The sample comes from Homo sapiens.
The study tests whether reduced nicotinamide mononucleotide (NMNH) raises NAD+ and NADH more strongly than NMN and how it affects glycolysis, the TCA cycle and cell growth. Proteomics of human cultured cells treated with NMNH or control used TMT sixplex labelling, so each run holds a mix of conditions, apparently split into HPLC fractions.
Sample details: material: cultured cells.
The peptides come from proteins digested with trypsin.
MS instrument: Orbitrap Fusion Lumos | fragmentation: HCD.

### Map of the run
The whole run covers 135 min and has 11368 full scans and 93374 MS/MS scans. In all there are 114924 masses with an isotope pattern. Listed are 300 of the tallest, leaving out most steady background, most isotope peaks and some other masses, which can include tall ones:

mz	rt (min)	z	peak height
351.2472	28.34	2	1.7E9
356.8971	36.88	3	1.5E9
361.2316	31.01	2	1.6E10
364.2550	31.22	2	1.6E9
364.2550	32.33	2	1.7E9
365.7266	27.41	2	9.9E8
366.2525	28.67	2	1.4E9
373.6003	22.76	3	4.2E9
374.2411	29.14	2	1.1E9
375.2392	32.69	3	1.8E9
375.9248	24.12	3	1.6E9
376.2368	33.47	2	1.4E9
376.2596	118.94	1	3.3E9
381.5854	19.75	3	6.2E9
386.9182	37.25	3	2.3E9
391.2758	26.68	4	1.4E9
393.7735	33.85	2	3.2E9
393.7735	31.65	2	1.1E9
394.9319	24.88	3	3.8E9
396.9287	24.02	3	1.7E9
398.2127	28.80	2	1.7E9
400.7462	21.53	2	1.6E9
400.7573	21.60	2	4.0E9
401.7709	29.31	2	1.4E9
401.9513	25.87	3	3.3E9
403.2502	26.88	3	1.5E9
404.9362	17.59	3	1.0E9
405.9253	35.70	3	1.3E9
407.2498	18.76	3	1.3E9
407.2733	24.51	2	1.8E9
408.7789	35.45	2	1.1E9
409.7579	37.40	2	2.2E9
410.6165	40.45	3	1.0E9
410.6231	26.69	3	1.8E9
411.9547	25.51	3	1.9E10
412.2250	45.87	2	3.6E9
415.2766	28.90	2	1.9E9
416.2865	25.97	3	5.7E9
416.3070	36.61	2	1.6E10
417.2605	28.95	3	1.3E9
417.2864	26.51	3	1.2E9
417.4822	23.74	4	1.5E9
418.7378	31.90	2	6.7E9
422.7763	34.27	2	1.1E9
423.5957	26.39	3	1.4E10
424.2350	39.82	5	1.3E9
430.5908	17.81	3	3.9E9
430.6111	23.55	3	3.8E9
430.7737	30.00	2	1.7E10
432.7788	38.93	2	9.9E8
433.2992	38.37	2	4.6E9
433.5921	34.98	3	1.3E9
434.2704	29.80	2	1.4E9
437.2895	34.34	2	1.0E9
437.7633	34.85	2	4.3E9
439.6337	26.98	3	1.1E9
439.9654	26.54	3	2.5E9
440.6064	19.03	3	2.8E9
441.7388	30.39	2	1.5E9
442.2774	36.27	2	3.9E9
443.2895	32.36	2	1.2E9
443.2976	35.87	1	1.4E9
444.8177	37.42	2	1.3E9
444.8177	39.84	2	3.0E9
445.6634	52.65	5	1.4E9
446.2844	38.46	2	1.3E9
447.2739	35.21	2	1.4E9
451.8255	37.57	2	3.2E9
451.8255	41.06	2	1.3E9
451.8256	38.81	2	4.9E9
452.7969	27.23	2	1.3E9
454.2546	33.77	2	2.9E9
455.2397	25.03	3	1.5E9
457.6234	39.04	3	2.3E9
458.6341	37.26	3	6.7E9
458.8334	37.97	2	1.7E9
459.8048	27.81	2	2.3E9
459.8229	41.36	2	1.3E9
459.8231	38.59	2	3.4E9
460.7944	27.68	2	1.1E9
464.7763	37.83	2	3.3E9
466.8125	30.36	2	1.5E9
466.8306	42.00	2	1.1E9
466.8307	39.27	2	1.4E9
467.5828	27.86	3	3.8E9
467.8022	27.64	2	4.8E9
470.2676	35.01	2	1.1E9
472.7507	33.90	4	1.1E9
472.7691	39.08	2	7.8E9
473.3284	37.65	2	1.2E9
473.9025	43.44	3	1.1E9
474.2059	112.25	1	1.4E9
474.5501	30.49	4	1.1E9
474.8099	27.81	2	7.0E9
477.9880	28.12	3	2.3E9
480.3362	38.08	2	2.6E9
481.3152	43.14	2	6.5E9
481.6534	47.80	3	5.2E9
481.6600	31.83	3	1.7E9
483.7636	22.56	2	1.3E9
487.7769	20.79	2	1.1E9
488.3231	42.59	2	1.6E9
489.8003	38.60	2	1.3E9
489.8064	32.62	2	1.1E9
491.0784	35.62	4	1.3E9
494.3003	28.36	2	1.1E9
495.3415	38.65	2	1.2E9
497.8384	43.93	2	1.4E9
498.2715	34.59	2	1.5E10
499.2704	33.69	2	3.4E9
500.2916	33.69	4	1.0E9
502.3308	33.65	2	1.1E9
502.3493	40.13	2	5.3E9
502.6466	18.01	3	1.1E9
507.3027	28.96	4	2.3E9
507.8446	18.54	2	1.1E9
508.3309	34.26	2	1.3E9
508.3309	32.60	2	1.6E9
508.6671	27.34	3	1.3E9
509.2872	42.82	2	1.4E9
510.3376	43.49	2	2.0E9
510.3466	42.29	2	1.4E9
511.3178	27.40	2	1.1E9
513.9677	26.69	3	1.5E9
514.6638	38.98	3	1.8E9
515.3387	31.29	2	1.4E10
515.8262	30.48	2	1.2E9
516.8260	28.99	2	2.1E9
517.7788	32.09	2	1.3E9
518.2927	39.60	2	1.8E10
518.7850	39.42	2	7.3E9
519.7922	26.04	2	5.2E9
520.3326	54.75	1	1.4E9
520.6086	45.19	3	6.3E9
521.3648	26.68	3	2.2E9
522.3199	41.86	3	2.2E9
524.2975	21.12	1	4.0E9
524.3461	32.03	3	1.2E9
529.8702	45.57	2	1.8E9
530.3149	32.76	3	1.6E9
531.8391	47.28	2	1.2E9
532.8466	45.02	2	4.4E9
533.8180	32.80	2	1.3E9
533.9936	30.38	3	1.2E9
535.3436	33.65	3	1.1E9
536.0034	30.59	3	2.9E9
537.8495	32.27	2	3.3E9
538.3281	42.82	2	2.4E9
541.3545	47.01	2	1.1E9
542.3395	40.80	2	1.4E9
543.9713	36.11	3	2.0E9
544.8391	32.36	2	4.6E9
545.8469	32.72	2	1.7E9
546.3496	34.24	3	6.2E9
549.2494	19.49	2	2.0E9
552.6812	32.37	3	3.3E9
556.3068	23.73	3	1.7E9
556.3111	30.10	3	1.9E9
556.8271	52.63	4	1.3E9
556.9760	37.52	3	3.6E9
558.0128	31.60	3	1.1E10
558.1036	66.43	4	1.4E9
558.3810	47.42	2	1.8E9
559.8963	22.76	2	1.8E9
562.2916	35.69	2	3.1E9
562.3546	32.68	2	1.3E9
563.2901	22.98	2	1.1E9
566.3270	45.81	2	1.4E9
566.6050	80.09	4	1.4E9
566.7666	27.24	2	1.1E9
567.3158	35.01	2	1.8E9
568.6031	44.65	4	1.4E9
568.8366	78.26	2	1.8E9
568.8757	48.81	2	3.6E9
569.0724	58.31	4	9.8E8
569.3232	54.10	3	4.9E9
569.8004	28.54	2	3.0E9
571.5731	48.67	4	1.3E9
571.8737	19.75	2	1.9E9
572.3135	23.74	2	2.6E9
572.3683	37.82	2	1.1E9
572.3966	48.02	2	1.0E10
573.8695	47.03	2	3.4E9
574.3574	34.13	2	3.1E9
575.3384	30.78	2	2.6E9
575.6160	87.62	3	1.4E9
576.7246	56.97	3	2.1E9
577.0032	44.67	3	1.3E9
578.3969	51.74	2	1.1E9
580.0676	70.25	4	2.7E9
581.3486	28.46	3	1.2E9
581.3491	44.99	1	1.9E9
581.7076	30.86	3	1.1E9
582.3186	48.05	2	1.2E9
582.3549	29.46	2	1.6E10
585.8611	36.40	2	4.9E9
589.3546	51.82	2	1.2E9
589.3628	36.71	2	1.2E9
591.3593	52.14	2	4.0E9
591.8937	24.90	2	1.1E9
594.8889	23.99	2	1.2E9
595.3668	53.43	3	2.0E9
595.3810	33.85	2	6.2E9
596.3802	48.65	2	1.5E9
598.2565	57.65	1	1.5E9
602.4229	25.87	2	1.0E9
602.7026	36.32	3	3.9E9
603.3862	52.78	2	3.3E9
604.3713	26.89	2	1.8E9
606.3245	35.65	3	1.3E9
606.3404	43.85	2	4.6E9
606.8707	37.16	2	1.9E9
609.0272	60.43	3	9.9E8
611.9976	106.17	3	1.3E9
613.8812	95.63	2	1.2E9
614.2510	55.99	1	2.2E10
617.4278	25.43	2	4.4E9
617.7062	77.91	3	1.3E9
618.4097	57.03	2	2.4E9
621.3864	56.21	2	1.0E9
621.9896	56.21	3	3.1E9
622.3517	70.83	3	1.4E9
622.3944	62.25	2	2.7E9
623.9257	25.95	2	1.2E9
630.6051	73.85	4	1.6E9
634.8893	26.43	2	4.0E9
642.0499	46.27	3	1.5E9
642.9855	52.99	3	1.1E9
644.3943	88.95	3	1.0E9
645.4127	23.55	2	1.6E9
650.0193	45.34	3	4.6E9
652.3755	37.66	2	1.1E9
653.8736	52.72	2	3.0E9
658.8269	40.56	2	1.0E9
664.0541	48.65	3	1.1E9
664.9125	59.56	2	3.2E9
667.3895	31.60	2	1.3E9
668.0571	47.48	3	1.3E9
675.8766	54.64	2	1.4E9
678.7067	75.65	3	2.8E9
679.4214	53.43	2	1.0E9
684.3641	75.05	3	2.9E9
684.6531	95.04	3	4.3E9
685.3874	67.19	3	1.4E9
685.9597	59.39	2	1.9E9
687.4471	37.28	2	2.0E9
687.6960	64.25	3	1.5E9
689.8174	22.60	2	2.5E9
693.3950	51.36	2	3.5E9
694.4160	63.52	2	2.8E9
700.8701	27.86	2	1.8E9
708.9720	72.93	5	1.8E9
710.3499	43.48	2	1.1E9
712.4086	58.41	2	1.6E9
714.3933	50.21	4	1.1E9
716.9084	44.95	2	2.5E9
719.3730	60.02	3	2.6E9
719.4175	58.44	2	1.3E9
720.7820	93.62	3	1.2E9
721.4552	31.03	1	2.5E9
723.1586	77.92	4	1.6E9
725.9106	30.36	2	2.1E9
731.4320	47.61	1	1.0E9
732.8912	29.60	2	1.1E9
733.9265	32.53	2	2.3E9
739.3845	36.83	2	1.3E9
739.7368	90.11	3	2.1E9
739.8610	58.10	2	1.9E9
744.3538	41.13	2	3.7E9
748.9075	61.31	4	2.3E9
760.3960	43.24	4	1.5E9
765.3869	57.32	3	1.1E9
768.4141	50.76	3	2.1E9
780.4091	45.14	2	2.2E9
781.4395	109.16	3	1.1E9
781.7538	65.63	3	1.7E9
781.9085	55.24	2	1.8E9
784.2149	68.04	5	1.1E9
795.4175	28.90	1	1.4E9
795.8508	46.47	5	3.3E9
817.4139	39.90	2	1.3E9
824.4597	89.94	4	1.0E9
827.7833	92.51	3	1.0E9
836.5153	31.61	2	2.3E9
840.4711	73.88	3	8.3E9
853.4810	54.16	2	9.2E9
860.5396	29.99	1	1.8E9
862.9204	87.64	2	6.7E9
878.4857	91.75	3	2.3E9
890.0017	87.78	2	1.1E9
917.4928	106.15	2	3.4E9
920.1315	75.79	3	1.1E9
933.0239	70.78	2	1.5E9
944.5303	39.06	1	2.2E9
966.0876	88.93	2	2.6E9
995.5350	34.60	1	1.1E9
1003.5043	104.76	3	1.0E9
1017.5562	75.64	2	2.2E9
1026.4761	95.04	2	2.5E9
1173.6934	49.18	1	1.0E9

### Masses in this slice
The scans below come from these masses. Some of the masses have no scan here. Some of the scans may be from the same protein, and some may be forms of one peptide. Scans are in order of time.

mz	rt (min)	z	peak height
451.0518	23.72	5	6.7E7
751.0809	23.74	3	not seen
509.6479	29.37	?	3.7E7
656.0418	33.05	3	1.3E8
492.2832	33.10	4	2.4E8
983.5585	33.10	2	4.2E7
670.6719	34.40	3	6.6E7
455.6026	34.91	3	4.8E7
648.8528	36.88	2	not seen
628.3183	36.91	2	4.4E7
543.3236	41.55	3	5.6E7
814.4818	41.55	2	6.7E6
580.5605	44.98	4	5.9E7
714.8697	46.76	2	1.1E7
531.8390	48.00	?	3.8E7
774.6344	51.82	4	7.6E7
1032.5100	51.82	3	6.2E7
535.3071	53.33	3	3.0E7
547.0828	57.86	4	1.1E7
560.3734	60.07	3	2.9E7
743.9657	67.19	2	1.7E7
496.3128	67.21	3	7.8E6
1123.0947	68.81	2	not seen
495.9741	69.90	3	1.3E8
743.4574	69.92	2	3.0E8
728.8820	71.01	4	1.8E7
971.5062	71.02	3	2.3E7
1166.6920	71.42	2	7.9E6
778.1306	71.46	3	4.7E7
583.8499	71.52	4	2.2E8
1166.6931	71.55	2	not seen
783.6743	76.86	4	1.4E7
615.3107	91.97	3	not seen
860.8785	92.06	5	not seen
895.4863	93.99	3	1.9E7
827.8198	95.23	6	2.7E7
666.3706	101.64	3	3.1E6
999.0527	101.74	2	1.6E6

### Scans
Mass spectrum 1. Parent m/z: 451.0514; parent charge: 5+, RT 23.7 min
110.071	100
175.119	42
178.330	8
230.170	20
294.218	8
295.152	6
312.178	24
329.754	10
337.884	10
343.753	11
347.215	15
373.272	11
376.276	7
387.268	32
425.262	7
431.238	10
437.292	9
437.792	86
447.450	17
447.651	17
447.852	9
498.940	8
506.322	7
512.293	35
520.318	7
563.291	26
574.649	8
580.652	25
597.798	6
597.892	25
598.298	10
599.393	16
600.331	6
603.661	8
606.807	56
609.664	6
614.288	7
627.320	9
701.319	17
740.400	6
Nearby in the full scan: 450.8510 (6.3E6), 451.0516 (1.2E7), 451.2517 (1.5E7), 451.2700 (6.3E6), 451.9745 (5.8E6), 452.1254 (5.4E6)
Top candidate: [+229.1629]-K[+229.1629]VSEHSGGRDLDSLHR
Probability: 0.99
Source protein: Thioredoxin domain-containing protein 5 (TXNDC5, Q8NBS9)
Identified fragments:
110.071,immonium H
175.119,y1
230.170,tag ion
294.218,b1++
295.152,y2-NH3
312.178,y2
343.753,b2++
347.215,b5+++
387.268,b3++
425.262,y3
447.450,prec-H2O^5
447.651,prec-NH3^5
447.852,prec-NH3^5 iso1
512.293,y4
520.318,b5++
563.291,y10++
580.652,b12+++
597.798,y11-H2O++
598.298,y11-NH3++
606.807,y11++
609.664,b13+++
627.320,y5
740.400,y6

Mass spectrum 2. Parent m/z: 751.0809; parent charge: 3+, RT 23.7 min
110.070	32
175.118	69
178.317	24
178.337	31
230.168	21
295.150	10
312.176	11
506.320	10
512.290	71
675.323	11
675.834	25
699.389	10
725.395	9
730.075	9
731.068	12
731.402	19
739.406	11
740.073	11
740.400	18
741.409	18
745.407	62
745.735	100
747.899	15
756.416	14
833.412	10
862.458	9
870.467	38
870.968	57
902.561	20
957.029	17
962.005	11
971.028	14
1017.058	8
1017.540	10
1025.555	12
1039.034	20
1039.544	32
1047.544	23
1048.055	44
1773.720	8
The same neutral mass as scan 1, at another charge and at about the same time. The peaks in common include scan 1's y1, y2, y4 and y6.
Top candidate: [+229.1629]-K[+229.1629]VSEHSGGRDLDSLHR
Probability: 0.90
Source protein: Thioredoxin domain-containing protein 5 (TXNDC5, Q8NBS9)
Identified fragments:
110.070,immonium H
175.118,y1
230.168,tag ion
295.150,y2-NH3
312.176,y2
512.290,y4
740.400,y6
745.407,prec-NH3+++
745.735,prec-NH3+++ iso1
747.899,b10-NH3++
756.416,b10++
870.467,b12++
870.968,b12++ iso1
902.561,b4
962.005,b14-NH3++

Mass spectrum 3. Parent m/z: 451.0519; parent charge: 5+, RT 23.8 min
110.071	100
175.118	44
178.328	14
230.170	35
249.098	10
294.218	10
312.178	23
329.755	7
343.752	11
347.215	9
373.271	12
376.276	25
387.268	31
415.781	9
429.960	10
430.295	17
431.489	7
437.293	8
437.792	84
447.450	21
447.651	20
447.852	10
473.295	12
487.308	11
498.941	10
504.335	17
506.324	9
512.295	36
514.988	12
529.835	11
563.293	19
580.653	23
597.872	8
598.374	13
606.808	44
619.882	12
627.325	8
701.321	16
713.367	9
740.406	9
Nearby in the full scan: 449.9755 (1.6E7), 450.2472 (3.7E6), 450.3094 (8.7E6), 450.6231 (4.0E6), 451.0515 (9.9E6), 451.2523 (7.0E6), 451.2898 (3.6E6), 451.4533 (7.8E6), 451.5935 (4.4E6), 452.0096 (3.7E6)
Same neutral mass as scan 2, at another charge and at about the same time. Recurring here: scan 2's y1, y2, y4 and y6.
Top candidate: [+229.1629]-K[+229.1629]VSEHSGGRDLDSLHR
Probability: 0.99
Source protein: Thioredoxin domain-containing protein 5 (TXNDC5, Q8NBS9)
Identified fragments:
110.071,immonium H
175.118,y1
230.170,tag ion
294.218,b1++
312.178,y2
343.752,b2++
347.215,b5+++
387.268,b3++
447.450,prec-H2O^5
447.651,prec-NH3^5
447.852,prec-NH3^5 iso1
512.295,y4
563.293,y10++
580.653,b12+++
606.808,y11++
627.325,y5
740.406,y6

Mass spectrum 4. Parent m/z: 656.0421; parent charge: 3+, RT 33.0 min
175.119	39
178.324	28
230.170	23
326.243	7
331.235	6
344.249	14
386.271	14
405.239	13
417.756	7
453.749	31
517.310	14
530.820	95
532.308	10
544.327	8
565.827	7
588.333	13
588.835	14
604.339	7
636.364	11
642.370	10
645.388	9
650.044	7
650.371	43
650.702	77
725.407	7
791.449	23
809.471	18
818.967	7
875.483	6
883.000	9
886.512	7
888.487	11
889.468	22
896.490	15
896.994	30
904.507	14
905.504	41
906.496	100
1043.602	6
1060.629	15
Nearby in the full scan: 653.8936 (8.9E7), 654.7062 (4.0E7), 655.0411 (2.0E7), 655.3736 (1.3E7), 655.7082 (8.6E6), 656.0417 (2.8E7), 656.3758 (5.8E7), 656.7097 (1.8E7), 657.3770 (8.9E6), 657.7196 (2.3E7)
Top candidate: [+229.1629]-RYLEN[+0.9840]GK[+229.1629]ETLQR
Probability: 0.80
Alternative assignments: something unlisted, 0.20
Source protein: HLA class I histocompatibility antigen, A alpha chain (HLA-A, P04439) (or a close relative), if the peptide is right
Identified fragments:
175.119,y1
230.170,tag ion
386.271,b1
453.749,b5++
517.310,y4
530.820,y7++
532.308,b2-NH3
544.327,int(GK[+229.1629]E)
588.333,y8++
588.835,y8++ iso1
645.388,b3-NH3
650.044,prec-H2O+++
650.371,prec-NH3+++
650.702,prec-NH3+++ iso1
725.407,b8++
888.487,b5-H2O
889.468,b5-NH3
906.496,b5
1043.602,y7-NH3
1060.629,y7

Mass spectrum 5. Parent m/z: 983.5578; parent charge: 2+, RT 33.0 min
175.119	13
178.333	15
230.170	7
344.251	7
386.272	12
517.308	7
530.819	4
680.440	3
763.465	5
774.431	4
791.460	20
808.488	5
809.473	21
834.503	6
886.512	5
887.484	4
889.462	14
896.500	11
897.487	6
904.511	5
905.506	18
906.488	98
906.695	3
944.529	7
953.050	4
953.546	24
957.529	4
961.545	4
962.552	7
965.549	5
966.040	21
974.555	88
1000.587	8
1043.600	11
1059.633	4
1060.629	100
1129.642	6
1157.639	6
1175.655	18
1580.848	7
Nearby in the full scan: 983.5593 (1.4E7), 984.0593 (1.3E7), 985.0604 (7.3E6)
Top candidate: [+229.1629]-RYLEN[+0.9840]GK[+229.1629]ETLQR
Probability: 0.75
Alternative assignments: something unlisted, 0.25
Source protein: HLA class I histocompatibility antigen, A alpha chain (HLA-A, P04439) (or a close relative), if the peptide is right
Identified fragments:
175.119,y1
230.170,tag ion
386.272,b1
517.308,y4
530.819,y7++
763.465,a4
774.431,b4-NH3
791.460,b4
889.462,b5-NH3
896.500,b11++
906.488,b5
974.555,prec-H2O++
1043.600,y7-NH3
1060.629,y7
1157.639,y8-H2O
1175.655,y8
1580.848,y11

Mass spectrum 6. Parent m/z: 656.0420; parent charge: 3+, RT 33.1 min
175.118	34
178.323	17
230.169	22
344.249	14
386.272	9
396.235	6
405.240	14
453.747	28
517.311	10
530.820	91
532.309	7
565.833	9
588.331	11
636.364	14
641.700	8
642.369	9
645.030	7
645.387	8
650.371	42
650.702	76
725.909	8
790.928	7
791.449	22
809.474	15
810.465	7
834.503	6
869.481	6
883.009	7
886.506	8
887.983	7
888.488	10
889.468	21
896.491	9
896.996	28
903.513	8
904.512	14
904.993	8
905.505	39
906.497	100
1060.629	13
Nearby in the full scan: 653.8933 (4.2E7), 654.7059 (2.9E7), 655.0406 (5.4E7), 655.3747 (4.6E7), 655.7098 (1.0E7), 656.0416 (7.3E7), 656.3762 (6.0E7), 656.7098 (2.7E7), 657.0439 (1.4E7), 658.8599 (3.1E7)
Top candidate: [+229.1629]-RYLEN[+0.9840]GK[+229.1629]ETLQR
Probability: 0.70
Alternative assignments: something unlisted, 0.30
Source protein: HLA class I histocompatibility antigen, A alpha chain (HLA-A, P04439) (or a close relative), if the peptide is right
Identified fragments:
175.118,y1
230.169,tag ion
386.272,b1
396.235,b4++
453.747,b5++
517.311,y4
530.820,y7++
532.309,b2-NH3
588.331,y8++
645.387,b3-NH3
650.371,prec-NH3+++
650.702,prec-NH3+++ iso1
790.928,y11++
791.449,b4
887.983,b11-NH3++
888.488,b5-H2O
889.468,b5-NH3
896.491,b11++
906.497,b5
1060.629,y7

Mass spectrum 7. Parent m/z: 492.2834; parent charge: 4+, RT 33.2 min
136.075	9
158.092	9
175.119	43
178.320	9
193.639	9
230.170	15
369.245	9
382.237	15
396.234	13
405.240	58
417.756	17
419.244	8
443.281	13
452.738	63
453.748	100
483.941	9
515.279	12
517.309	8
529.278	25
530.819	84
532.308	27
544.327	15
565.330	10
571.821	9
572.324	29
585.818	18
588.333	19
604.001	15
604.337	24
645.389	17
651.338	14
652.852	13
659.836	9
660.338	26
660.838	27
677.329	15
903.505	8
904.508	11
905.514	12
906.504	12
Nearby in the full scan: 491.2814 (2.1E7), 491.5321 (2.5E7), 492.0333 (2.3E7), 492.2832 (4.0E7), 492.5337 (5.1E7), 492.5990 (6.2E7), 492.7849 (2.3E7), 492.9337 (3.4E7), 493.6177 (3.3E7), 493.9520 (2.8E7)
Top candidate: [+229.1629]-RYLEN[+0.9840]GK[+229.1629]ETLQR
Probability: 0.99
Source protein: HLA class I histocompatibility antigen, A alpha chain (HLA-A, P04439) (or a close relative)
Identified fragments:
136.075,immonium Y
158.092,y1-NH3
175.119,y1
193.639,b1++
230.170,tag ion
396.234,b4++
453.748,b5++
483.941,b8+++
517.309,y4
530.819,y7++
532.308,b2-NH3
544.327,int(GK[+229.1629]E)
588.333,y8++
645.389,b3-NH3
652.852,y9++

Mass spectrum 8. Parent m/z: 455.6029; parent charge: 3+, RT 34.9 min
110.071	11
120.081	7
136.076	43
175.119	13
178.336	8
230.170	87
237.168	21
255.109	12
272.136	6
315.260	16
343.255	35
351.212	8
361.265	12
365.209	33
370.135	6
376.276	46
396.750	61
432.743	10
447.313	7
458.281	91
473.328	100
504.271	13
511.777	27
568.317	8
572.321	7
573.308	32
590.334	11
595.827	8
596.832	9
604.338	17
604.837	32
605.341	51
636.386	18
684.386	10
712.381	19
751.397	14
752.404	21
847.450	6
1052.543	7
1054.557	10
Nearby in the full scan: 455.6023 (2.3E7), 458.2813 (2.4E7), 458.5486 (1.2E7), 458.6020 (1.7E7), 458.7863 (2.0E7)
Top candidate: [+229.1629]-LN[+0.9840]DRYPK[+229.1629]
Probability: 0.99
Source protein: Tubulin gamma-1 chain (TUBG1, P23258) (or a close relative)
Identified fragments:
136.076,immonium Y
230.170,tag ion
237.168,y2++
272.136,int(DR)
315.260,a1
343.255,b1
365.209,b4++
376.276,y1
396.750,y4++
458.281,b2
473.328,y2
511.777,y6++
573.308,b3
636.386,y3
712.381,b4-NH3

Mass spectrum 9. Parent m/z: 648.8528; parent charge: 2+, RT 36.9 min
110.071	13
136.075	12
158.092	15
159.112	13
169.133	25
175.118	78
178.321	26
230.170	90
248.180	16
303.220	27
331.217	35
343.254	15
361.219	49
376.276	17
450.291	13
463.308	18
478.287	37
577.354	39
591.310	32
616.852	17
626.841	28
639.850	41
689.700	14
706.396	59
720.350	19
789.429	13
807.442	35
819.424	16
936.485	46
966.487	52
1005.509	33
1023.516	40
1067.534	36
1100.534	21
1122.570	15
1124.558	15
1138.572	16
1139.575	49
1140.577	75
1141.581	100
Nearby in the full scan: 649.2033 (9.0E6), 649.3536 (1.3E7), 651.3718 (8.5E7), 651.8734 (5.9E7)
Top candidate: [+229.1629]-TFVETESVR
Probability: 0.99
Source protein: Coatomer subunit delta (ARCN1, P48444)
Identified fragments:
158.092,y1-NH3
175.118,y1
230.170,tag ion
303.220,a1
331.217,b1
361.219,y3
450.291,a2
478.287,b2
577.354,b3
591.310,y5
639.850,prec-H2O++
706.396,b4
720.350,y6
789.429,b5-H2O
807.442,b5
819.424,y7
936.485,b6
966.487,y8
1005.509,b7-H2O
1023.516,b7

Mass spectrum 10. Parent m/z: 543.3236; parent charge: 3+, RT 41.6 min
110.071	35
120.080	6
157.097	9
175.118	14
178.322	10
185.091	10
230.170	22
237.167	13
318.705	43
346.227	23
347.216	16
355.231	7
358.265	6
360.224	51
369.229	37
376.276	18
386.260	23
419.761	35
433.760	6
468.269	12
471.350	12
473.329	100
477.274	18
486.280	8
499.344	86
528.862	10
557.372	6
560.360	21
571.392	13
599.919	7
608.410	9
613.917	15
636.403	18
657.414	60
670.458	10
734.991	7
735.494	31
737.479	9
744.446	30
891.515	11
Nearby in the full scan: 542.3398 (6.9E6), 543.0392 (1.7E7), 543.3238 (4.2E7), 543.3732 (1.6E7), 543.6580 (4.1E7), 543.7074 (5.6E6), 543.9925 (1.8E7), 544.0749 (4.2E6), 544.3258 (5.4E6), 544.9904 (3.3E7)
Top candidate: [+229.1629]-GVLHTFSPSPK[+229.1629]
Probability: 0.99
Source protein: Transcriptional repressor p66-alpha (GATAD2A, Q86YP4)
Identified fragments:
110.071,immonium H
120.080,immonium F
157.097,int(SP-CO)
185.091,int(SP)
230.170,tag ion
237.167,y2++
318.705,b4++
358.265,a2
360.224,b5-H2O++
369.229,b5++
376.276,y1
386.260,b2
433.760,b6-H2O++
471.350,a3
473.329,y2
477.274,b7-H2O++
486.280,b7++
499.344,b3
560.360,y3
608.410,a4
636.403,b4
657.414,y4
744.446,y5
891.515,y6

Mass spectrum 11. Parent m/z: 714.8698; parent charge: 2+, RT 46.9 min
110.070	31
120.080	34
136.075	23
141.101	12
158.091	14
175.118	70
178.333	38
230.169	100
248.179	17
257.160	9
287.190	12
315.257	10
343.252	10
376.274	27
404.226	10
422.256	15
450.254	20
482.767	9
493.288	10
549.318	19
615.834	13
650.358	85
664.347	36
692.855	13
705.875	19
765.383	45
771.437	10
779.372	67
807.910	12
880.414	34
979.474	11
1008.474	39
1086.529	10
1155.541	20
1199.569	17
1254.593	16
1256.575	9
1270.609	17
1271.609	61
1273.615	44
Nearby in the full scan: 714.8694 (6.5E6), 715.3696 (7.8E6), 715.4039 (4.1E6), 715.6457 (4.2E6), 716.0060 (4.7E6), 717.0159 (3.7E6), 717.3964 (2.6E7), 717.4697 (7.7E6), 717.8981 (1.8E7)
Top candidate: [+229.1629]-GYVDDTQFVR
Probability: 0.99
Source protein: HLA class I histocompatibility antigen, A alpha chain (HLA-A, P04439) (or a close relative)
Identified fragments:
120.080,immonium F
136.075,immonium Y
158.091,y1-NH3
175.118,y1
230.169,tag ion
257.160,y2-NH3
287.190,b1
404.226,y3-NH3
422.256,a2
450.254,b2
549.318,b3
650.358,y5
664.347,b4
765.383,y6
779.372,b5
880.414,b6
979.474,y8
1008.474,b7
1155.541,b8

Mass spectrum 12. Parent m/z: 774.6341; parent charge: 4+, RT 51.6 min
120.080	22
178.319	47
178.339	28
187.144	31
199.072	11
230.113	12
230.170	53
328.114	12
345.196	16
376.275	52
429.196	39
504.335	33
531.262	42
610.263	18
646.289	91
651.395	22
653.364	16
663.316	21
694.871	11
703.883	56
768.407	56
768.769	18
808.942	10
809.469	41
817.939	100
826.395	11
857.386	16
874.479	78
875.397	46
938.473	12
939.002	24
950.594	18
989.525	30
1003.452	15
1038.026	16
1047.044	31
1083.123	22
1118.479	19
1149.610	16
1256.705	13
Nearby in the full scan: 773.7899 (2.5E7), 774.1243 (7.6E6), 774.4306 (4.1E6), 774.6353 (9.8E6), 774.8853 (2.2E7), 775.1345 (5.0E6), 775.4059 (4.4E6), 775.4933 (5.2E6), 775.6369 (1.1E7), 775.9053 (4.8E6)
Top candidate: [+229.1629]-DGEDQTQDTELVETRPAGDGTFQK[+229.1629]
Probability: 0.99
Source protein: HLA class I histocompatibility antigen, A alpha chain (HLA-A, P04439) (or a close relative)
Identified fragments:
120.080,immonium F
230.113,int(QT)
230.170,tag ion
345.196,b1
376.275,y1
504.335,y2
531.262,b3
646.289,b4
653.364,y10++
694.871,y11-H2O++
703.883,y11++
768.407,y12++
809.469,y5
817.939,y13++
857.386,b6-H2O
874.479,y14++
875.397,b6
939.002,y15++
989.525,y16++
1003.452,b7
1038.026,y17-H2O++
1047.044,y17++
1118.479,b8
1149.610,y9

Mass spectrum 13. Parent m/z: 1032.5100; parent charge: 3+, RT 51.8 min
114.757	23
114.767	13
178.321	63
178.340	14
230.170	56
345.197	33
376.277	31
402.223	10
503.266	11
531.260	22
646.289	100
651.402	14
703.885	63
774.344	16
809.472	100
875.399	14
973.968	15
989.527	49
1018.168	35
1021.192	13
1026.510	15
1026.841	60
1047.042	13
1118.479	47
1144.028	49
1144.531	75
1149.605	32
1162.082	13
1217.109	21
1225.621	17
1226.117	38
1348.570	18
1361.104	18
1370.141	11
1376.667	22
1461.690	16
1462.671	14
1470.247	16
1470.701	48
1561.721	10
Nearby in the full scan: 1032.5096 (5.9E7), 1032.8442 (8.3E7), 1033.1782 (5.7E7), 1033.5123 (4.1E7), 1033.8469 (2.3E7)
Same neutral mass as scan 12, at another charge and at about the same time. Recurring here: scan 12's b6, b8, y1, y5, y9, y11++, y16++ and y17++.
Top candidate: [+229.1629]-DGEDQTQDTELVETRPAGDGTFQK[+229.1629]
Probability: 0.99
Source protein: HLA class I histocompatibility antigen, A alpha chain (HLA-A, P04439) (or a close relative)
Identified fragments:
230.170,tag ion
345.197,b1
376.277,y1
402.223,b2
503.266,a3
531.260,b3
646.289,b4
651.402,y3
703.885,y11++
774.344,b5
809.472,y5
875.399,b6
973.968,b15++
989.527,y16++
1026.510,prec-H2O+++
1026.841,prec-NH3+++
1047.042,y17++
1118.479,b8
1144.028,b19++
1144.531,b19++ iso1
1149.605,y9
1217.109,y20-NH3++
1225.621,y20++
1226.117,y20++ iso1
1348.570,b10

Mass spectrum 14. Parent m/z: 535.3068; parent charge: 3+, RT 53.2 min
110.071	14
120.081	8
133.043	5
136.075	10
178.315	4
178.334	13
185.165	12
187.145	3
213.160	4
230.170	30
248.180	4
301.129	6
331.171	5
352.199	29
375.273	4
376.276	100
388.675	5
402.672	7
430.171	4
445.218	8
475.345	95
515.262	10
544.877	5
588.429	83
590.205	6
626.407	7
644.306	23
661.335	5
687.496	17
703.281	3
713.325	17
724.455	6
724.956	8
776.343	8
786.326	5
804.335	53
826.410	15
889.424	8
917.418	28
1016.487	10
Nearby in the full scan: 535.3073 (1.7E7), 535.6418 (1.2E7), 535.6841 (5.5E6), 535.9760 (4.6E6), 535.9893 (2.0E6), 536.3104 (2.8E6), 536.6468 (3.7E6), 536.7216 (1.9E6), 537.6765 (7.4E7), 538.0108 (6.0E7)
Top candidate: TLHYEC[+57.0215]IVLVK[+229.1629]
Probability: 0.99
Source protein: ADP-sugar pyrophosphatase (NUDT5, Q9UKK9)
Identified fragments:
110.071,immonium H
133.043,immonium C(cam)
136.075,immonium Y
185.165,int(IV-CO)
187.145,a2
213.160,int(IV)
230.170,tag ion
301.129,int(HY)
352.199,b3
376.276,y1
402.672,b6++
430.171,int(HYE)
475.345,y2
515.262,b4
588.429,y3
590.205,int(HYEC[+57.0215])
644.306,b5
687.496,y4
776.343,a6
786.326,b6-H2O
804.335,b6
889.424,a7
917.418,b7
1016.487,b8

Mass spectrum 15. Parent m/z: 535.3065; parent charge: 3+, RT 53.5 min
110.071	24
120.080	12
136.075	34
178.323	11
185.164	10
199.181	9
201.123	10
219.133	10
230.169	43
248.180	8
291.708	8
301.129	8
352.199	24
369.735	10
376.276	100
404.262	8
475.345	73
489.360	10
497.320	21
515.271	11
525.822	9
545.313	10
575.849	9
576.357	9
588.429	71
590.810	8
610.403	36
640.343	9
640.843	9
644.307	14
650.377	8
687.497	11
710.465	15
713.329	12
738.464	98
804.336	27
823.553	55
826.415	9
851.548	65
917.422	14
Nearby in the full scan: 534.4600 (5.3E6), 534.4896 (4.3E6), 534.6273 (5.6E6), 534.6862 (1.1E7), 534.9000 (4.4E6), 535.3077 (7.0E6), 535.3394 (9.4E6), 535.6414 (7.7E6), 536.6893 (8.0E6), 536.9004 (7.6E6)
The same precursor as scan 14 and at about the same time. Shared peaks include that scan's b3, b5, b6, b7, y1, y2, y3 and y4.
Top candidate: TLHYEC[+57.0215]IVLVK[+229.1629]
Probability: 0.99
Source protein: ADP-sugar pyrophosphatase (NUDT5, Q9UKK9)
Identified fragments:
110.071,immonium H
136.075,immonium Y
230.169,tag ion
301.129,int(HY)
352.199,b3
376.276,y1
475.345,y2
588.429,y3
644.307,b5
687.497,y4
804.336,b6
917.422,b7

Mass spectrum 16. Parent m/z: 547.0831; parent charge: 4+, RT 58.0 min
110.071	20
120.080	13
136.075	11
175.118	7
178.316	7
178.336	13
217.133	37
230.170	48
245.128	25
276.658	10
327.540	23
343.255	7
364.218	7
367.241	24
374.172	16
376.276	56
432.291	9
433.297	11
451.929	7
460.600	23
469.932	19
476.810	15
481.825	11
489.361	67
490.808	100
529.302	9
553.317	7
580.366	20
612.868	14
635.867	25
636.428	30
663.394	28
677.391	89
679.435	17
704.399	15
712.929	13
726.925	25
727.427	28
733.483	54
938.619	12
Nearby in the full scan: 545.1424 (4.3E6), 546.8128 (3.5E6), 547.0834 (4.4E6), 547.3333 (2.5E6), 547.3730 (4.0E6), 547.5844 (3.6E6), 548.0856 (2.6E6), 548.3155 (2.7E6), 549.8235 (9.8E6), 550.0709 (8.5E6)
Top candidate: [+229.1629]-HANAK[+229.1629]PFEVPFLK[+229.1629]
Probability: 0.99
Source protein: ADP-sugar pyrophosphatase (NUDT5, Q9UKK9)
Identified fragments:
110.071,immonium H
120.080,immonium F
217.133,int(PF-CO)
230.170,tag ion
245.128,int(PF)
276.658,b3++
327.540,b5+++
367.241,y4++
374.172,int(PFE)
376.276,y1
451.929,b8+++
489.361,y2
490.808,b5++
612.868,b7++
636.428,y3
677.391,b8++
726.925,b9++
727.427,b9++ iso1
733.483,y4

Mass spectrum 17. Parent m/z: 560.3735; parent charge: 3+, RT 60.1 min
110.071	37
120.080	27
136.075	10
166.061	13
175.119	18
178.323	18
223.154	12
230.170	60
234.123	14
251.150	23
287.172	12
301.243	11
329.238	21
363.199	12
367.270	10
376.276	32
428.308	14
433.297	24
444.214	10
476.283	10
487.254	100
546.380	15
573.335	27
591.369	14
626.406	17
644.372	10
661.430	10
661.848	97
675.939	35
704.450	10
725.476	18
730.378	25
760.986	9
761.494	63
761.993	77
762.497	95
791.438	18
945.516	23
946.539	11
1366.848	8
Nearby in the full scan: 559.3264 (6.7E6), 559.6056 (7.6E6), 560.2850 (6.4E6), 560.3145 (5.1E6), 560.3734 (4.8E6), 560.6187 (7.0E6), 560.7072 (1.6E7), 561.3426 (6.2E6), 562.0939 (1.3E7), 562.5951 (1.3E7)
Top candidate: [+229.1629]-VVYILEK[+229.1629]K[+229.1629]
Probability: 0.99
Source protein: DIS3-like exonuclease 2 (DIS3L2, Q8IYB7)
Identified fragments:
136.075,immonium Y
230.170,tag ion
301.243,a1
329.238,b1
367.270,y2++
376.276,y1
428.308,b2
591.369,b3
626.406,y6++
675.939,y7++
704.450,b4

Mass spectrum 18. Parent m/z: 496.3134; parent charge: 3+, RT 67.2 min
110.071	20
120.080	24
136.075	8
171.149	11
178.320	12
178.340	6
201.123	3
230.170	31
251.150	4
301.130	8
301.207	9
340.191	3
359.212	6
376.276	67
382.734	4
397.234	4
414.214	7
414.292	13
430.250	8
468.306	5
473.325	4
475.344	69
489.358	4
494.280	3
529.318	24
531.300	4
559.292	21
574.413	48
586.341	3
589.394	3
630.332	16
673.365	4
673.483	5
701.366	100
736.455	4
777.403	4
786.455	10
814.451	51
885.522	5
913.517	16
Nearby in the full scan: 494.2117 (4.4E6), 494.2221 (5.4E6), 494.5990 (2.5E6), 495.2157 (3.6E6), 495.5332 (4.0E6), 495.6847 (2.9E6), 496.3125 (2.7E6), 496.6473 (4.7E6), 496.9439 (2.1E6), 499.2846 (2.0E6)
Top candidate: [+229.1629]-ALN[+0.9840]GDLVVVK[+229.1629]
Probability: 0.99
Source protein: DIS3-like exonuclease 2 (DIS3L2, Q8IYB7)
Identified fragments:
230.170,tag ion
301.207,b1
376.276,y1
414.292,b2
475.344,y2
529.318,b3
574.413,y3
586.341,b4
673.483,y4
701.366,b5
786.455,a6
814.451,b6
885.522,a7
913.517,b7

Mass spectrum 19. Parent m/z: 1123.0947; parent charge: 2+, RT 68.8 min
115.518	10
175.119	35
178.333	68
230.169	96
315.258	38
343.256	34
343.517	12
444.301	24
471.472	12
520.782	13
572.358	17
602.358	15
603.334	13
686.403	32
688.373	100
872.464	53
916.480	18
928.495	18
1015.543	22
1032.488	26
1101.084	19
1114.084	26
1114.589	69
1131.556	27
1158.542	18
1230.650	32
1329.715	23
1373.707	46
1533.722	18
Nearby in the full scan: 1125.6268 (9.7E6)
Top candidate: [+229.1629]-LTQNADC[+57.0215]VVVLDNTALNR
Probability: 0.99
Source protein: Tubulin gamma-1 chain (TUBG1, P23258) (or a close relative)
Identified fragments:
175.119,y1
230.169,tag ion
315.258,a1
343.256,b1
444.301,b2
572.358,b3
686.403,b4
688.373,y6
872.464,b6
916.480,y8
1015.543,y9
1032.488,b7
1114.084,prec-H2O++
1114.589,prec-NH3++
1131.556,b8
1230.650,b9
1329.715,b10
1373.707,y12

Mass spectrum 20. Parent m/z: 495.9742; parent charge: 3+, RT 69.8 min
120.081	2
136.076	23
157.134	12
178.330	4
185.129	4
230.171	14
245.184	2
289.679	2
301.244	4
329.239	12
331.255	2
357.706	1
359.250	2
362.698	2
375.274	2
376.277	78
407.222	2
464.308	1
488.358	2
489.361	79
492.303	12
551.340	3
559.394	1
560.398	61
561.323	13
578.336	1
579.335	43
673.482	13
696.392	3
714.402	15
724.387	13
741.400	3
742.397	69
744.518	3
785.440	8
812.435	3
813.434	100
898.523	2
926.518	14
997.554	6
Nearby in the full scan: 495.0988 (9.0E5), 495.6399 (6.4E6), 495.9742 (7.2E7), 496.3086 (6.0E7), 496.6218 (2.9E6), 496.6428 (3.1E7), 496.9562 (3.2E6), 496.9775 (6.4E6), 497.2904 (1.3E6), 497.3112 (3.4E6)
Top candidate: [+229.1629]-VYSYALALK[+229.1629]
Probability: 0.99
Source protein: ADP-sugar pyrophosphatase (NUDT5, Q9UKK9)
Identified fragments:
136.076,immonium Y
157.134,int(AL-CO)
185.129,int(AL)
230.171,tag ion
245.184,y2++
301.244,a1
329.239,b1
359.250,y1-NH3
376.277,y1
464.308,a2
489.361,y2
492.303,b2
551.340,a3
560.398,y3
561.323,b3-H2O
579.335,b3
673.482,y4
714.402,a4
724.387,b4-H2O
742.397,b4
744.518,y5
785.440,a5
813.434,b5
898.523,a6
926.518,b6
997.554,b7

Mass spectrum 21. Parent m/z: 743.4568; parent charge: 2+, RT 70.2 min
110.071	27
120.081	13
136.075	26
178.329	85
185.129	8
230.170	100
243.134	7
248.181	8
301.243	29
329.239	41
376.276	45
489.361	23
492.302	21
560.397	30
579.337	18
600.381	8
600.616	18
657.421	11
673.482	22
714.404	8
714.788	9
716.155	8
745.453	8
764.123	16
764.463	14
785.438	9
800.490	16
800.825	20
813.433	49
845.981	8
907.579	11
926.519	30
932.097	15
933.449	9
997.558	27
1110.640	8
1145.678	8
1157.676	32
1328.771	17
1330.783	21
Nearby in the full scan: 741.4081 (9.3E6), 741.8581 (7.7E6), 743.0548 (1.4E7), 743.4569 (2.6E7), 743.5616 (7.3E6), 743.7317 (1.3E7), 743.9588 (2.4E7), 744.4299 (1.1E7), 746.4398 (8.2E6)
Same neutral mass as scan 20, in a different charge state and at about the same time. The peaks in common include scan 20's b3, b5, b6, b7, y1, y2, y3 and y4.
Top candidate: [+229.1629]-VYSYALALK[+229.1629]
Probability: 0.99
Source protein: ADP-sugar pyrophosphatase (NUDT5, Q9UKK9)
Identified fragments:
136.075,immonium Y
185.129,int(AL)
230.170,tag ion
301.243,a1
329.239,b1
376.276,y1
489.361,y2
492.302,b2
560.397,y3
579.337,b3
673.482,y4
785.438,a5
813.433,b5
907.579,y6
926.519,b6
997.558,b7
1110.640,b8
1157.676,y8

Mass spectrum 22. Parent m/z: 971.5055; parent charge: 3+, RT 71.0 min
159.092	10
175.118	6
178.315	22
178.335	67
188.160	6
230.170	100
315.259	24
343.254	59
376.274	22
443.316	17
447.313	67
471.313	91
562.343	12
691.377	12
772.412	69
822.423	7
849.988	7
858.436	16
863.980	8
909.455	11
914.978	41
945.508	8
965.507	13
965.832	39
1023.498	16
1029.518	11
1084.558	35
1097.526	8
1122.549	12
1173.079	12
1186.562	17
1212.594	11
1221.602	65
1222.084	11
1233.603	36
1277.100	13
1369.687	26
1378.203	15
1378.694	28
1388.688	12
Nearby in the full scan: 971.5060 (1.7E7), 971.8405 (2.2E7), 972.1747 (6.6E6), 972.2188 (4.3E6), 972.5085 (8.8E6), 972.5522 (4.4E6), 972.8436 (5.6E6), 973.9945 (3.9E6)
Top candidate: [+229.1629]-LQPTWNDLGDK[+229.1629]YNSMEDAK[+229.1629]
Probability: 0.99
Source protein: Thioredoxin domain-containing protein 5 (TXNDC5, Q8NBS9)
Identified fragments:
159.092,immonium W
230.170,tag ion
315.259,a1
343.254,b1
376.274,y1
443.316,a2
447.313,y2
471.313,b2
562.343,y3
691.377,y4
772.412,y9++
822.423,y5
858.436,y11++
863.980,b11++
909.455,y6
914.978,y12++
945.508,b12++
965.507,prec-H2O+++
965.832,prec-NH3+++
1023.498,y7
1029.518,y14++
1084.558,b7
1122.549,y15++
1173.079,y16++
1186.562,y8
1212.594,y17-H2O++
1221.602,y17++
1233.603,b17++
1369.687,b10

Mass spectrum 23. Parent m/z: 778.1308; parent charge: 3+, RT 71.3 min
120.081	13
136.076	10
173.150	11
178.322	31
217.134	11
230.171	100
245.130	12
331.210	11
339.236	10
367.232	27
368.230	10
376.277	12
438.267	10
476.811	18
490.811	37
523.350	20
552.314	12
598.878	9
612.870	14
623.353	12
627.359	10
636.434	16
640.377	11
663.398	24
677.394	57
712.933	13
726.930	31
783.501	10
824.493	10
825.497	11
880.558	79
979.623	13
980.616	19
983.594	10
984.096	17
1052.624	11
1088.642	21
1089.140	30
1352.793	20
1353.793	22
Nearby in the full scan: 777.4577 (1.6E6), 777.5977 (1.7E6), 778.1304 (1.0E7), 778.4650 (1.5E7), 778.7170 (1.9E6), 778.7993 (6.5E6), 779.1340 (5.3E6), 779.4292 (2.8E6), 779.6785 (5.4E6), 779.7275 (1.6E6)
Compared with scan 16, the neutral mass is about 147.07 Da heavier. Shared peaks include that scan's b5++, b7++, b8++ and b9++. Shifted by that mass: that scan's y1 to 523.350 (y2 here), y2 to 636.434 (y3 here), y3 to 783.501 (y4 here), y4 to 880.558 (y5 here).
Top candidate: [+229.1629]-HANAK[+229.1629]PFEVPFLK[+229.1629]F
Probability: 0.99
Source protein: ADP-sugar pyrophosphatase (NUDT5, Q9UKK9)
Identified fragments:
120.081,immonium F
217.134,int(PF-CO)
230.171,tag ion
245.130,int(PF)
339.236,a1
367.232,b1
438.267,b2
490.811,b5++
523.350,y2
552.314,b3
612.870,b7++
623.353,b4
636.434,y3
677.394,b8++
726.930,b9++
783.501,y4
880.558,y5
979.623,y6
980.616,b5
983.594,y13++
984.096,y13++ iso1
1352.793,y9
1353.793,b8

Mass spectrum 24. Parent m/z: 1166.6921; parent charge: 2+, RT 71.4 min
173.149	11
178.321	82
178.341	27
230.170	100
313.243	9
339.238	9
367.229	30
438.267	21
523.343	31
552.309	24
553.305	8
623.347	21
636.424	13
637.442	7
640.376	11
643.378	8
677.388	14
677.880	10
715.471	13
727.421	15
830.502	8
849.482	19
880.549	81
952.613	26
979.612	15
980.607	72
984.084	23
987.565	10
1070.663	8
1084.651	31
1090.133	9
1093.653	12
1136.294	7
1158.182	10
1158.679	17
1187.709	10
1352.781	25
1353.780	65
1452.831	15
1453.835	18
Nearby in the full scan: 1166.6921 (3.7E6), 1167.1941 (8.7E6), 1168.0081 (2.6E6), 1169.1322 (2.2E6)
The same neutral mass as scan 23, at another charge and at about the same time. The peaks in common include that scan's b5, b8, b8++, y2, y3, y5, y6 and y9.
Top candidate: [+229.1629]-HANAK[+229.1629]PFEVPFLK[+229.1629]F
Probability: 0.99
Source protein: ADP-sugar pyrophosphatase (NUDT5, Q9UKK9)
Identified fragments:
230.170,tag ion
339.238,a1
367.229,b1
438.267,b2
523.343,y2
552.309,b3
623.347,b4
636.424,y3
677.388,b8++
715.471,int(PFLK[+229.1629])
880.549,y5
952.613,a5
979.612,y6
980.607,b5
1158.182,prec-NH3++
1158.679,prec-NH3++ iso1
1352.781,y9
1353.780,b8
1452.831,b9
1453.835,b9 iso1

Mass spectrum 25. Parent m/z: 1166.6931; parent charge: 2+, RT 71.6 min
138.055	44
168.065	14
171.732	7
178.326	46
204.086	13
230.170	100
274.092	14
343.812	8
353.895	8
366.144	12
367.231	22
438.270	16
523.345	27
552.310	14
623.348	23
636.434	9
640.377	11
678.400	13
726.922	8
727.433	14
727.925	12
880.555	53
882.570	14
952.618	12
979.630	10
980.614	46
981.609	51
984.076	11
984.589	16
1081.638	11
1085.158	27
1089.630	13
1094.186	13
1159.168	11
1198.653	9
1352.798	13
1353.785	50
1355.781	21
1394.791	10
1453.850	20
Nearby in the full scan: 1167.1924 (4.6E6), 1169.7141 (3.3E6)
Same neutral mass as scan 23, in a different charge state and at about the same time. The peaks in common include that scan's b5, b8, b9++, y2, y3, y5, y6 and y9.
Top candidate: [+229.1629]-HANAK[+229.1629]PFEVPFLK[+229.1629]F
Probability: 0.99
Source protein: ADP-sugar pyrophosphatase (NUDT5, Q9UKK9)
Identified fragments:
230.170,tag ion
367.231,b1
438.270,b2
523.345,y2
552.310,b3
623.348,b4
636.434,y3
726.922,b9++
880.555,y5
952.618,a5
979.630,y6
980.614,b5
981.609,b5 iso1
1352.798,y9
1353.785,b8

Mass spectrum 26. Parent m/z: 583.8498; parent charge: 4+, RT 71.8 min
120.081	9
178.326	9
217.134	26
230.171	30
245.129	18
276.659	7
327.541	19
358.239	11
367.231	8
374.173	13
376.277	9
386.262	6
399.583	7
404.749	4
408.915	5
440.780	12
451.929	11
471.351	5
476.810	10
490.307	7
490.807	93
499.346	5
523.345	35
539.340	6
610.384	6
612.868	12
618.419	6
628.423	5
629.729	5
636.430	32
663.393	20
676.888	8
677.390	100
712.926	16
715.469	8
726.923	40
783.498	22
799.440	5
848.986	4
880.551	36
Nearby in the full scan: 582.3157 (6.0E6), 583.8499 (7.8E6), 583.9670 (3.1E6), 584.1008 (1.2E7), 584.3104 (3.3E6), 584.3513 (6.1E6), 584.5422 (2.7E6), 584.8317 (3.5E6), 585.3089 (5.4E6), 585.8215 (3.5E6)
Same neutral mass as scan 24, at another charge and at about the same time. Shared peaks include scan 24's b1, b8++, y2, y3 and y5.
Top candidate: [+229.1629]-HANAK[+229.1629]PFEVPFLK[+229.1629]F
Probability: 0.99
Source protein: ADP-sugar pyrophosphatase (NUDT5, Q9UKK9)
Identified fragments:
120.081,immonium F
217.134,int(PF-CO)
230.171,tag ion
245.129,int(PF)
276.659,b3++
327.541,b5+++
367.231,b1
374.173,int(PFE)
408.915,b7+++
440.780,y5++
451.929,b8+++
471.351,int(LK[+229.1629])
490.807,b5++
523.345,y2
612.868,b7++
618.419,y3-H2O
636.430,y3
677.390,b8++
715.469,int(PFLK[+229.1629])
726.923,b9++
783.498,y4
848.986,b11++
880.551,y5

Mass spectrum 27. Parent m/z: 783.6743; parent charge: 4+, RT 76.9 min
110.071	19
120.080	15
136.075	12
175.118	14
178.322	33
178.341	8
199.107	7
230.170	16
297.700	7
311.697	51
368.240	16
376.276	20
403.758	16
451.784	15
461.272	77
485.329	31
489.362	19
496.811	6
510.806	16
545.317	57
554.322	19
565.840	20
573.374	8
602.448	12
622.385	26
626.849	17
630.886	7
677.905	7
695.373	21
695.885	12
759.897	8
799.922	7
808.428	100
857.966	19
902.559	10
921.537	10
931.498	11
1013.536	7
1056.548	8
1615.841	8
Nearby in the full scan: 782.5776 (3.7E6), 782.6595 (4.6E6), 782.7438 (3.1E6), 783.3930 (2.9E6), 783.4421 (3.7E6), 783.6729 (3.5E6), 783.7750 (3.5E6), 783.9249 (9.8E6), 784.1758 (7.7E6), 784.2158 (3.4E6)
Top candidate: [+229.1629]-VGVHIADVSYFVPEGSDLDK[+229.1629]VAAER
Probability: 0.99
Source protein: DIS3-like exonuclease 2 (DIS3L2, Q8IYB7)
Identified fragments:
110.071,immonium H
120.080,immonium F
136.075,immonium Y
175.118,y1
230.170,tag ion
311.697,b4++
368.240,b5++
403.758,b6++
451.784,y6++
461.272,b7++
485.329,b3
510.806,b8++
545.317,b9-H2O++
554.322,b9++
565.840,y8++
622.385,b4
626.849,b10-H2O++
759.897,y12++
799.922,y13-NH3++
808.428,y13++
857.966,y14++
902.559,y6
921.537,b7
931.498,y15++
1056.548,y17++
1615.841,y13

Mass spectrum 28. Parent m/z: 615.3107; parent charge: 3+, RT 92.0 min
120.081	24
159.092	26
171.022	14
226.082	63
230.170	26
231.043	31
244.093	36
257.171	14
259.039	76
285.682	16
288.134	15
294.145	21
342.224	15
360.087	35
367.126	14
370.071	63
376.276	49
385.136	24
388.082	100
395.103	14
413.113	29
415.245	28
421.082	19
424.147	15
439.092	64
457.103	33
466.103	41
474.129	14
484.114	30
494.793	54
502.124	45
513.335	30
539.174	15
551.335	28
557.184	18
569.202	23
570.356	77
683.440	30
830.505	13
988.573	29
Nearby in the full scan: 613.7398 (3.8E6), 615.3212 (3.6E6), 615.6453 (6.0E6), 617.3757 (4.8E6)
Top candidate: not identified

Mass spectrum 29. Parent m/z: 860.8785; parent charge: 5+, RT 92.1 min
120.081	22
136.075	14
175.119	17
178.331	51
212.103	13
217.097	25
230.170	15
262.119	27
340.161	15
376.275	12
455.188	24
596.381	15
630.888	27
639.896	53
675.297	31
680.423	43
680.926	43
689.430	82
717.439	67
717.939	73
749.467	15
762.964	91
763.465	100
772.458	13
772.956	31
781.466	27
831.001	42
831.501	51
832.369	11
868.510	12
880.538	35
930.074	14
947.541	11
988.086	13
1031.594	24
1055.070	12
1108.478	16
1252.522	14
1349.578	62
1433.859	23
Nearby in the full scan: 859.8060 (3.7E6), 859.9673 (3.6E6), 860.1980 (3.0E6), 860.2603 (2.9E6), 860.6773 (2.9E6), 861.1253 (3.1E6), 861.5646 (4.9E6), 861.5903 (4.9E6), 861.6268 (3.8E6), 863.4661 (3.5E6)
Top candidate: [+229.1629]-K[+229.1629]LVQTYSVFPNQDEMSDVVVQPYNSLLTLK[+229.1629]R as its M+1 isotope
Probability: 0.80
Alternative assignments: [+229.1629]-K[+229.1629]LVQTYSVFPNQ[+0.9840]DEMSDVVVQPYNSLLTLK[+229.1629]R, 0.05; something unlisted, 0.15
A deamidated peptide is hard to tell from a heavier isotope of the unmodified one.
Source protein: Tubulin gamma-1 chain (TUBG1, P23258)
Identified fragments for the first candidate:
120.081,immonium F
136.075,immonium Y
175.119,y1
212.103,int(PN)
230.170,tag ion
340.161,int(PNQ)
455.188,int(PNQD)
596.381,b6++
630.888,b7-H2O++
639.896,b7++
680.423,b8-H2O++
680.926,b8-NH3++
689.430,b8++
717.439,y10++
717.939,y10++ iso1
762.964,b9++
763.465,b9++ iso1
772.458,y11-H2O++
772.956,y11-NH3++
781.466,y11++
831.001,y12++
831.501,y12++ iso1
868.510,b11++
880.538,y13++
930.074,y14++
1433.859,y10

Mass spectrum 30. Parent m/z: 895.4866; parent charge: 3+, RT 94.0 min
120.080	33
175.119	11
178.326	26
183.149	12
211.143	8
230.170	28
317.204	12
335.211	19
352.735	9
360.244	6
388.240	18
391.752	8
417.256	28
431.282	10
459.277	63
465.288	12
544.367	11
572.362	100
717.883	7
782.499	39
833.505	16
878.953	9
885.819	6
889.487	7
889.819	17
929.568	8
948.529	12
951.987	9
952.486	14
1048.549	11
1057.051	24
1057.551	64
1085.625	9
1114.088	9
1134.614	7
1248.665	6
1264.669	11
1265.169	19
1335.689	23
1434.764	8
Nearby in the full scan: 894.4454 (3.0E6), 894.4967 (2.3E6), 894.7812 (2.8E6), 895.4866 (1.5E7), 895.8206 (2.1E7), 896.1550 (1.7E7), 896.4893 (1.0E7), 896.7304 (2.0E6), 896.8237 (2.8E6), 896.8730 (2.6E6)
Top candidate: [+229.1629]-SAALPIFSSFVSNWDEATK[+229.1629]R
Probability: 0.99
Source protein: Ribosomal L1 domain-containing protein 1 (RSL1D1, O76021)
Identified fragments:
120.080,immonium F
175.119,y1
183.149,int(LP-CO)
211.143,int(LP)
230.170,tag ion
317.204,b1
352.735,y4++
360.244,a2
388.240,b2
417.256,y5++
431.282,a3
459.277,b3
544.367,a4
572.362,b4
717.883,y10++
782.499,b6
833.505,y5
889.487,prec-H2O+++
889.819,prec-NH3+++
929.568,b7
948.529,y6
951.987,y14++
952.486,y14++ iso1
1057.051,y16++
1085.625,b9-H2O
1134.614,y7
1248.665,y8
1335.689,y9
1434.764,y10

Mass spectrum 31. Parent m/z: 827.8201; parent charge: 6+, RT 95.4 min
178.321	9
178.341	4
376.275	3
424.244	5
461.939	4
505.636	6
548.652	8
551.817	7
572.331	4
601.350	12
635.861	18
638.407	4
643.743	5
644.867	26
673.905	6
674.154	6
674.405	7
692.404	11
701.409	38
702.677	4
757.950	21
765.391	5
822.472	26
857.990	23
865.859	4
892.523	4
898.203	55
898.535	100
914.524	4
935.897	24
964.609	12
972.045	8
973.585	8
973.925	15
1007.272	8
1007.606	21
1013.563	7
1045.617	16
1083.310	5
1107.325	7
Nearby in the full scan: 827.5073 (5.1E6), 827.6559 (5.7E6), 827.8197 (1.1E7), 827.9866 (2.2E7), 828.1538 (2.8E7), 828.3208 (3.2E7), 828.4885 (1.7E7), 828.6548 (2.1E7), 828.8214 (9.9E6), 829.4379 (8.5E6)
Top candidate: [+229.1629]-K[+229.1629]EGNASGVSLLEALDTILPPTRPTDK[+229.1629]PLRLPLQDVYK[+229.1629]
Probability: 0.90
Source protein: Elongation factor 1-alpha 2 (EEF1A2, Q05639)
Identified fragments:
376.275,y1
551.817,b7++
601.350,b8++
635.861,b9-H2O++
638.407,y3
644.867,b9++
692.404,b10-H2O++
701.409,b10++
757.950,b11++
822.472,b12++
857.990,b13++
898.203,y19+++
898.535,y19+++ iso1
914.524,b14++
935.897,y20+++
964.609,y12++
972.045,b15++
973.585,y21+++
973.925,y21+++ iso1
1007.272,y22+++
1007.606,y22+++ iso1
1013.563,b16-H2O++
1083.310,y24+++

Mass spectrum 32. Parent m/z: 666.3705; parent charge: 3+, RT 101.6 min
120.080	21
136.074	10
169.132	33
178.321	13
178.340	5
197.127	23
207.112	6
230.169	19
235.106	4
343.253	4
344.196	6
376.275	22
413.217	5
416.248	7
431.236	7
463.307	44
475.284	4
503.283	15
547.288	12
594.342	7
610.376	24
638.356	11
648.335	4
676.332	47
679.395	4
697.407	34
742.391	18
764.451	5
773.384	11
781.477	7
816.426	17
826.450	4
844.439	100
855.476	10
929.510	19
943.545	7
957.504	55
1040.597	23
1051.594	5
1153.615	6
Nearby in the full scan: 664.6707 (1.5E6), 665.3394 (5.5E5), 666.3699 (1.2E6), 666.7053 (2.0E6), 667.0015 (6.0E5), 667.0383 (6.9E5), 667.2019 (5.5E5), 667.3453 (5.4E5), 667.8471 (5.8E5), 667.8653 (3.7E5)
Top candidate: [+229.1629]-WMEPAIPVFSFSK[+229.1629]
Probability: 0.99
Source protein: Protein O-glucosyltransferase 1 (POGLUT1, Q8NBL1)
Identified fragments:
120.080,immonium F
169.132,int(PV-CO)
197.127,int(PV)
207.112,int(FS-CO)
230.169,tag ion
235.106,int(FS)
344.196,int(PVF)
376.275,y1
416.248,b1
463.307,y2
547.288,b2
610.376,y3
648.335,a3
676.332,b3
679.395,y4-H2O
697.407,y4
773.384,b4
929.510,a6
943.545,y6
957.504,b6
1040.597,y7
1153.615,b8

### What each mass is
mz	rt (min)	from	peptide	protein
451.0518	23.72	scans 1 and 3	[+229.1629]-K[+229.1629]VSEHSGGRDLDSLHR	TXNDC5
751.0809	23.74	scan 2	[+229.1629]-K[+229.1629]VSEHSGGRDLDSLHR	TXNDC5
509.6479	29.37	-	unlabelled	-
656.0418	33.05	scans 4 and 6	[+229.1629]-RYLEN[+0.9840]GK[+229.1629]ETLQR (uncertain)	HLA-A (or a close relative), if the peptide is right
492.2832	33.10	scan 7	[+229.1629]-RYLEN[+0.9840]GK[+229.1629]ETLQR	HLA-A (or a close relative)
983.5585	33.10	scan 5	[+229.1629]-RYLEN[+0.9840]GK[+229.1629]ETLQR (uncertain)	HLA-A (or a close relative), if the peptide is right
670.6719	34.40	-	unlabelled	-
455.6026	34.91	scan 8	[+229.1629]-LN[+0.9840]DRYPK[+229.1629]	TUBG1 (or a close relative)
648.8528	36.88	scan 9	[+229.1629]-TFVETESVR	ARCN1
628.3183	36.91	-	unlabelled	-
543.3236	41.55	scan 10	[+229.1629]-GVLHTFSPSPK[+229.1629]	GATAD2A
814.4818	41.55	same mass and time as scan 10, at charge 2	[+229.1629]-GVLHTFSPSPK[+229.1629]	GATAD2A
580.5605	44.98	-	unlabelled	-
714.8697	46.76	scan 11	[+229.1629]-GYVDDTQFVR	HLA-A (or a close relative)
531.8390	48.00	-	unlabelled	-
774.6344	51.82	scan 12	[+229.1629]-DGEDQTQDTELVETRPAGDGTFQK[+229.1629]	HLA-A (or a close relative)
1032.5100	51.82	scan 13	[+229.1629]-DGEDQTQDTELVETRPAGDGTFQK[+229.1629]	HLA-A (or a close relative)
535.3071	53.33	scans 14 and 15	TLHYEC[+57.0215]IVLVK[+229.1629]	NUDT5
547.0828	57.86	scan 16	[+229.1629]-HANAK[+229.1629]PFEVPFLK[+229.1629]	NUDT5
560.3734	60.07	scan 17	[+229.1629]-VVYILEK[+229.1629]K[+229.1629]	DIS3L2
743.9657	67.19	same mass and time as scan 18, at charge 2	[+229.1629]-ALN[+0.9840]GDLVVVK[+229.1629]	DIS3L2
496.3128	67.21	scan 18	[+229.1629]-ALN[+0.9840]GDLVVVK[+229.1629]	DIS3L2
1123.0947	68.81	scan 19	[+229.1629]-LTQNADC[+57.0215]VVVLDNTALNR	TUBG1 (or a close relative)
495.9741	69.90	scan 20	[+229.1629]-VYSYALALK[+229.1629]	NUDT5
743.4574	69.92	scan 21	[+229.1629]-VYSYALALK[+229.1629]	NUDT5
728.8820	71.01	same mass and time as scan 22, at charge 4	[+229.1629]-LQPTWNDLGDK[+229.1629]YNSMEDAK[+229.1629]	TXNDC5
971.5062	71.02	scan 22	[+229.1629]-LQPTWNDLGDK[+229.1629]YNSMEDAK[+229.1629]	TXNDC5
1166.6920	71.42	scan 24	[+229.1629]-HANAK[+229.1629]PFEVPFLK[+229.1629]F	NUDT5
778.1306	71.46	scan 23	[+229.1629]-HANAK[+229.1629]PFEVPFLK[+229.1629]F	NUDT5
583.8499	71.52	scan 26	[+229.1629]-HANAK[+229.1629]PFEVPFLK[+229.1629]F	NUDT5
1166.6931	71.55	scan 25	[+229.1629]-HANAK[+229.1629]PFEVPFLK[+229.1629]F	NUDT5
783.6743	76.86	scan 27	[+229.1629]-VGVHIADVSYFVPEGSDLDK[+229.1629]VAAER	DIS3L2
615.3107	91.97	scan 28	unlabelled	-
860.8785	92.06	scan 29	[+229.1629]-K[+229.1629]LVQTYSVFPNQDEMSDVVVQPYNSLLTLK[+229.1629]R as its M+1 isotope (uncertain)	TUBG1
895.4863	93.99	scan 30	[+229.1629]-SAALPIFSSFVSNWDEATK[+229.1629]R	RSL1D1
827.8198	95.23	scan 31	[+229.1629]-K[+229.1629]EGNASGVSLLEALDTILPPTRPTDK[+229.1629]PLRLPLQDVYK[+229.1629]	EEF1A2
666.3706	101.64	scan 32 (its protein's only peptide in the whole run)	[+229.1629]-WMEPAIPVFSFSK[+229.1629]	POGLUT1 (rests on one peptide)
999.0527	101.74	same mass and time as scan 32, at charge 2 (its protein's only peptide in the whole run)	[+229.1629]-WMEPAIPVFSFSK[+229.1629]	POGLUT1 (rests on one peptide)

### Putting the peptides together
- Scans 1, 2, 3 and 22: 2 peptides of Thioredoxin domain-containing protein 5 (TXNDC5, Q8NBS9). These scans cover residues 95-113 and 407-422 of its 432 residues.
- Scans 7, 11, 12 and 13: 3 peptides of HLA class I histocompatibility antigen, A alpha chain (HLA-A, P04439). These scans cover residues 50-59, 194-205 and 244-267 of its 365 residues. Each could also come from a close relative. Scans 4, 5 and 6 may belong here too.
- Scans 8, 19 and 29: 3 peptides of Tubulin gamma-1 chain (TUBG1, P23258). These scans cover residues 157-212 of its 451 residues. 2 of the peptides could also come from a close relative.
- Scans 14, 15, 16, 20, 21, 23, 24, 25 and 26: 4 peptides of ADP-sugar pyrophosphatase (NUDT5, Q9UKK9). These scans cover residues 71-81 and 197-219 of its 219 residues.
- Scans 17, 18 and 27: 3 peptides of DIS3-like exonuclease 2 (DIS3L2, Q8IYB7). These scans cover residues 105-114, 235-242 and 406-430 of its 885 residues.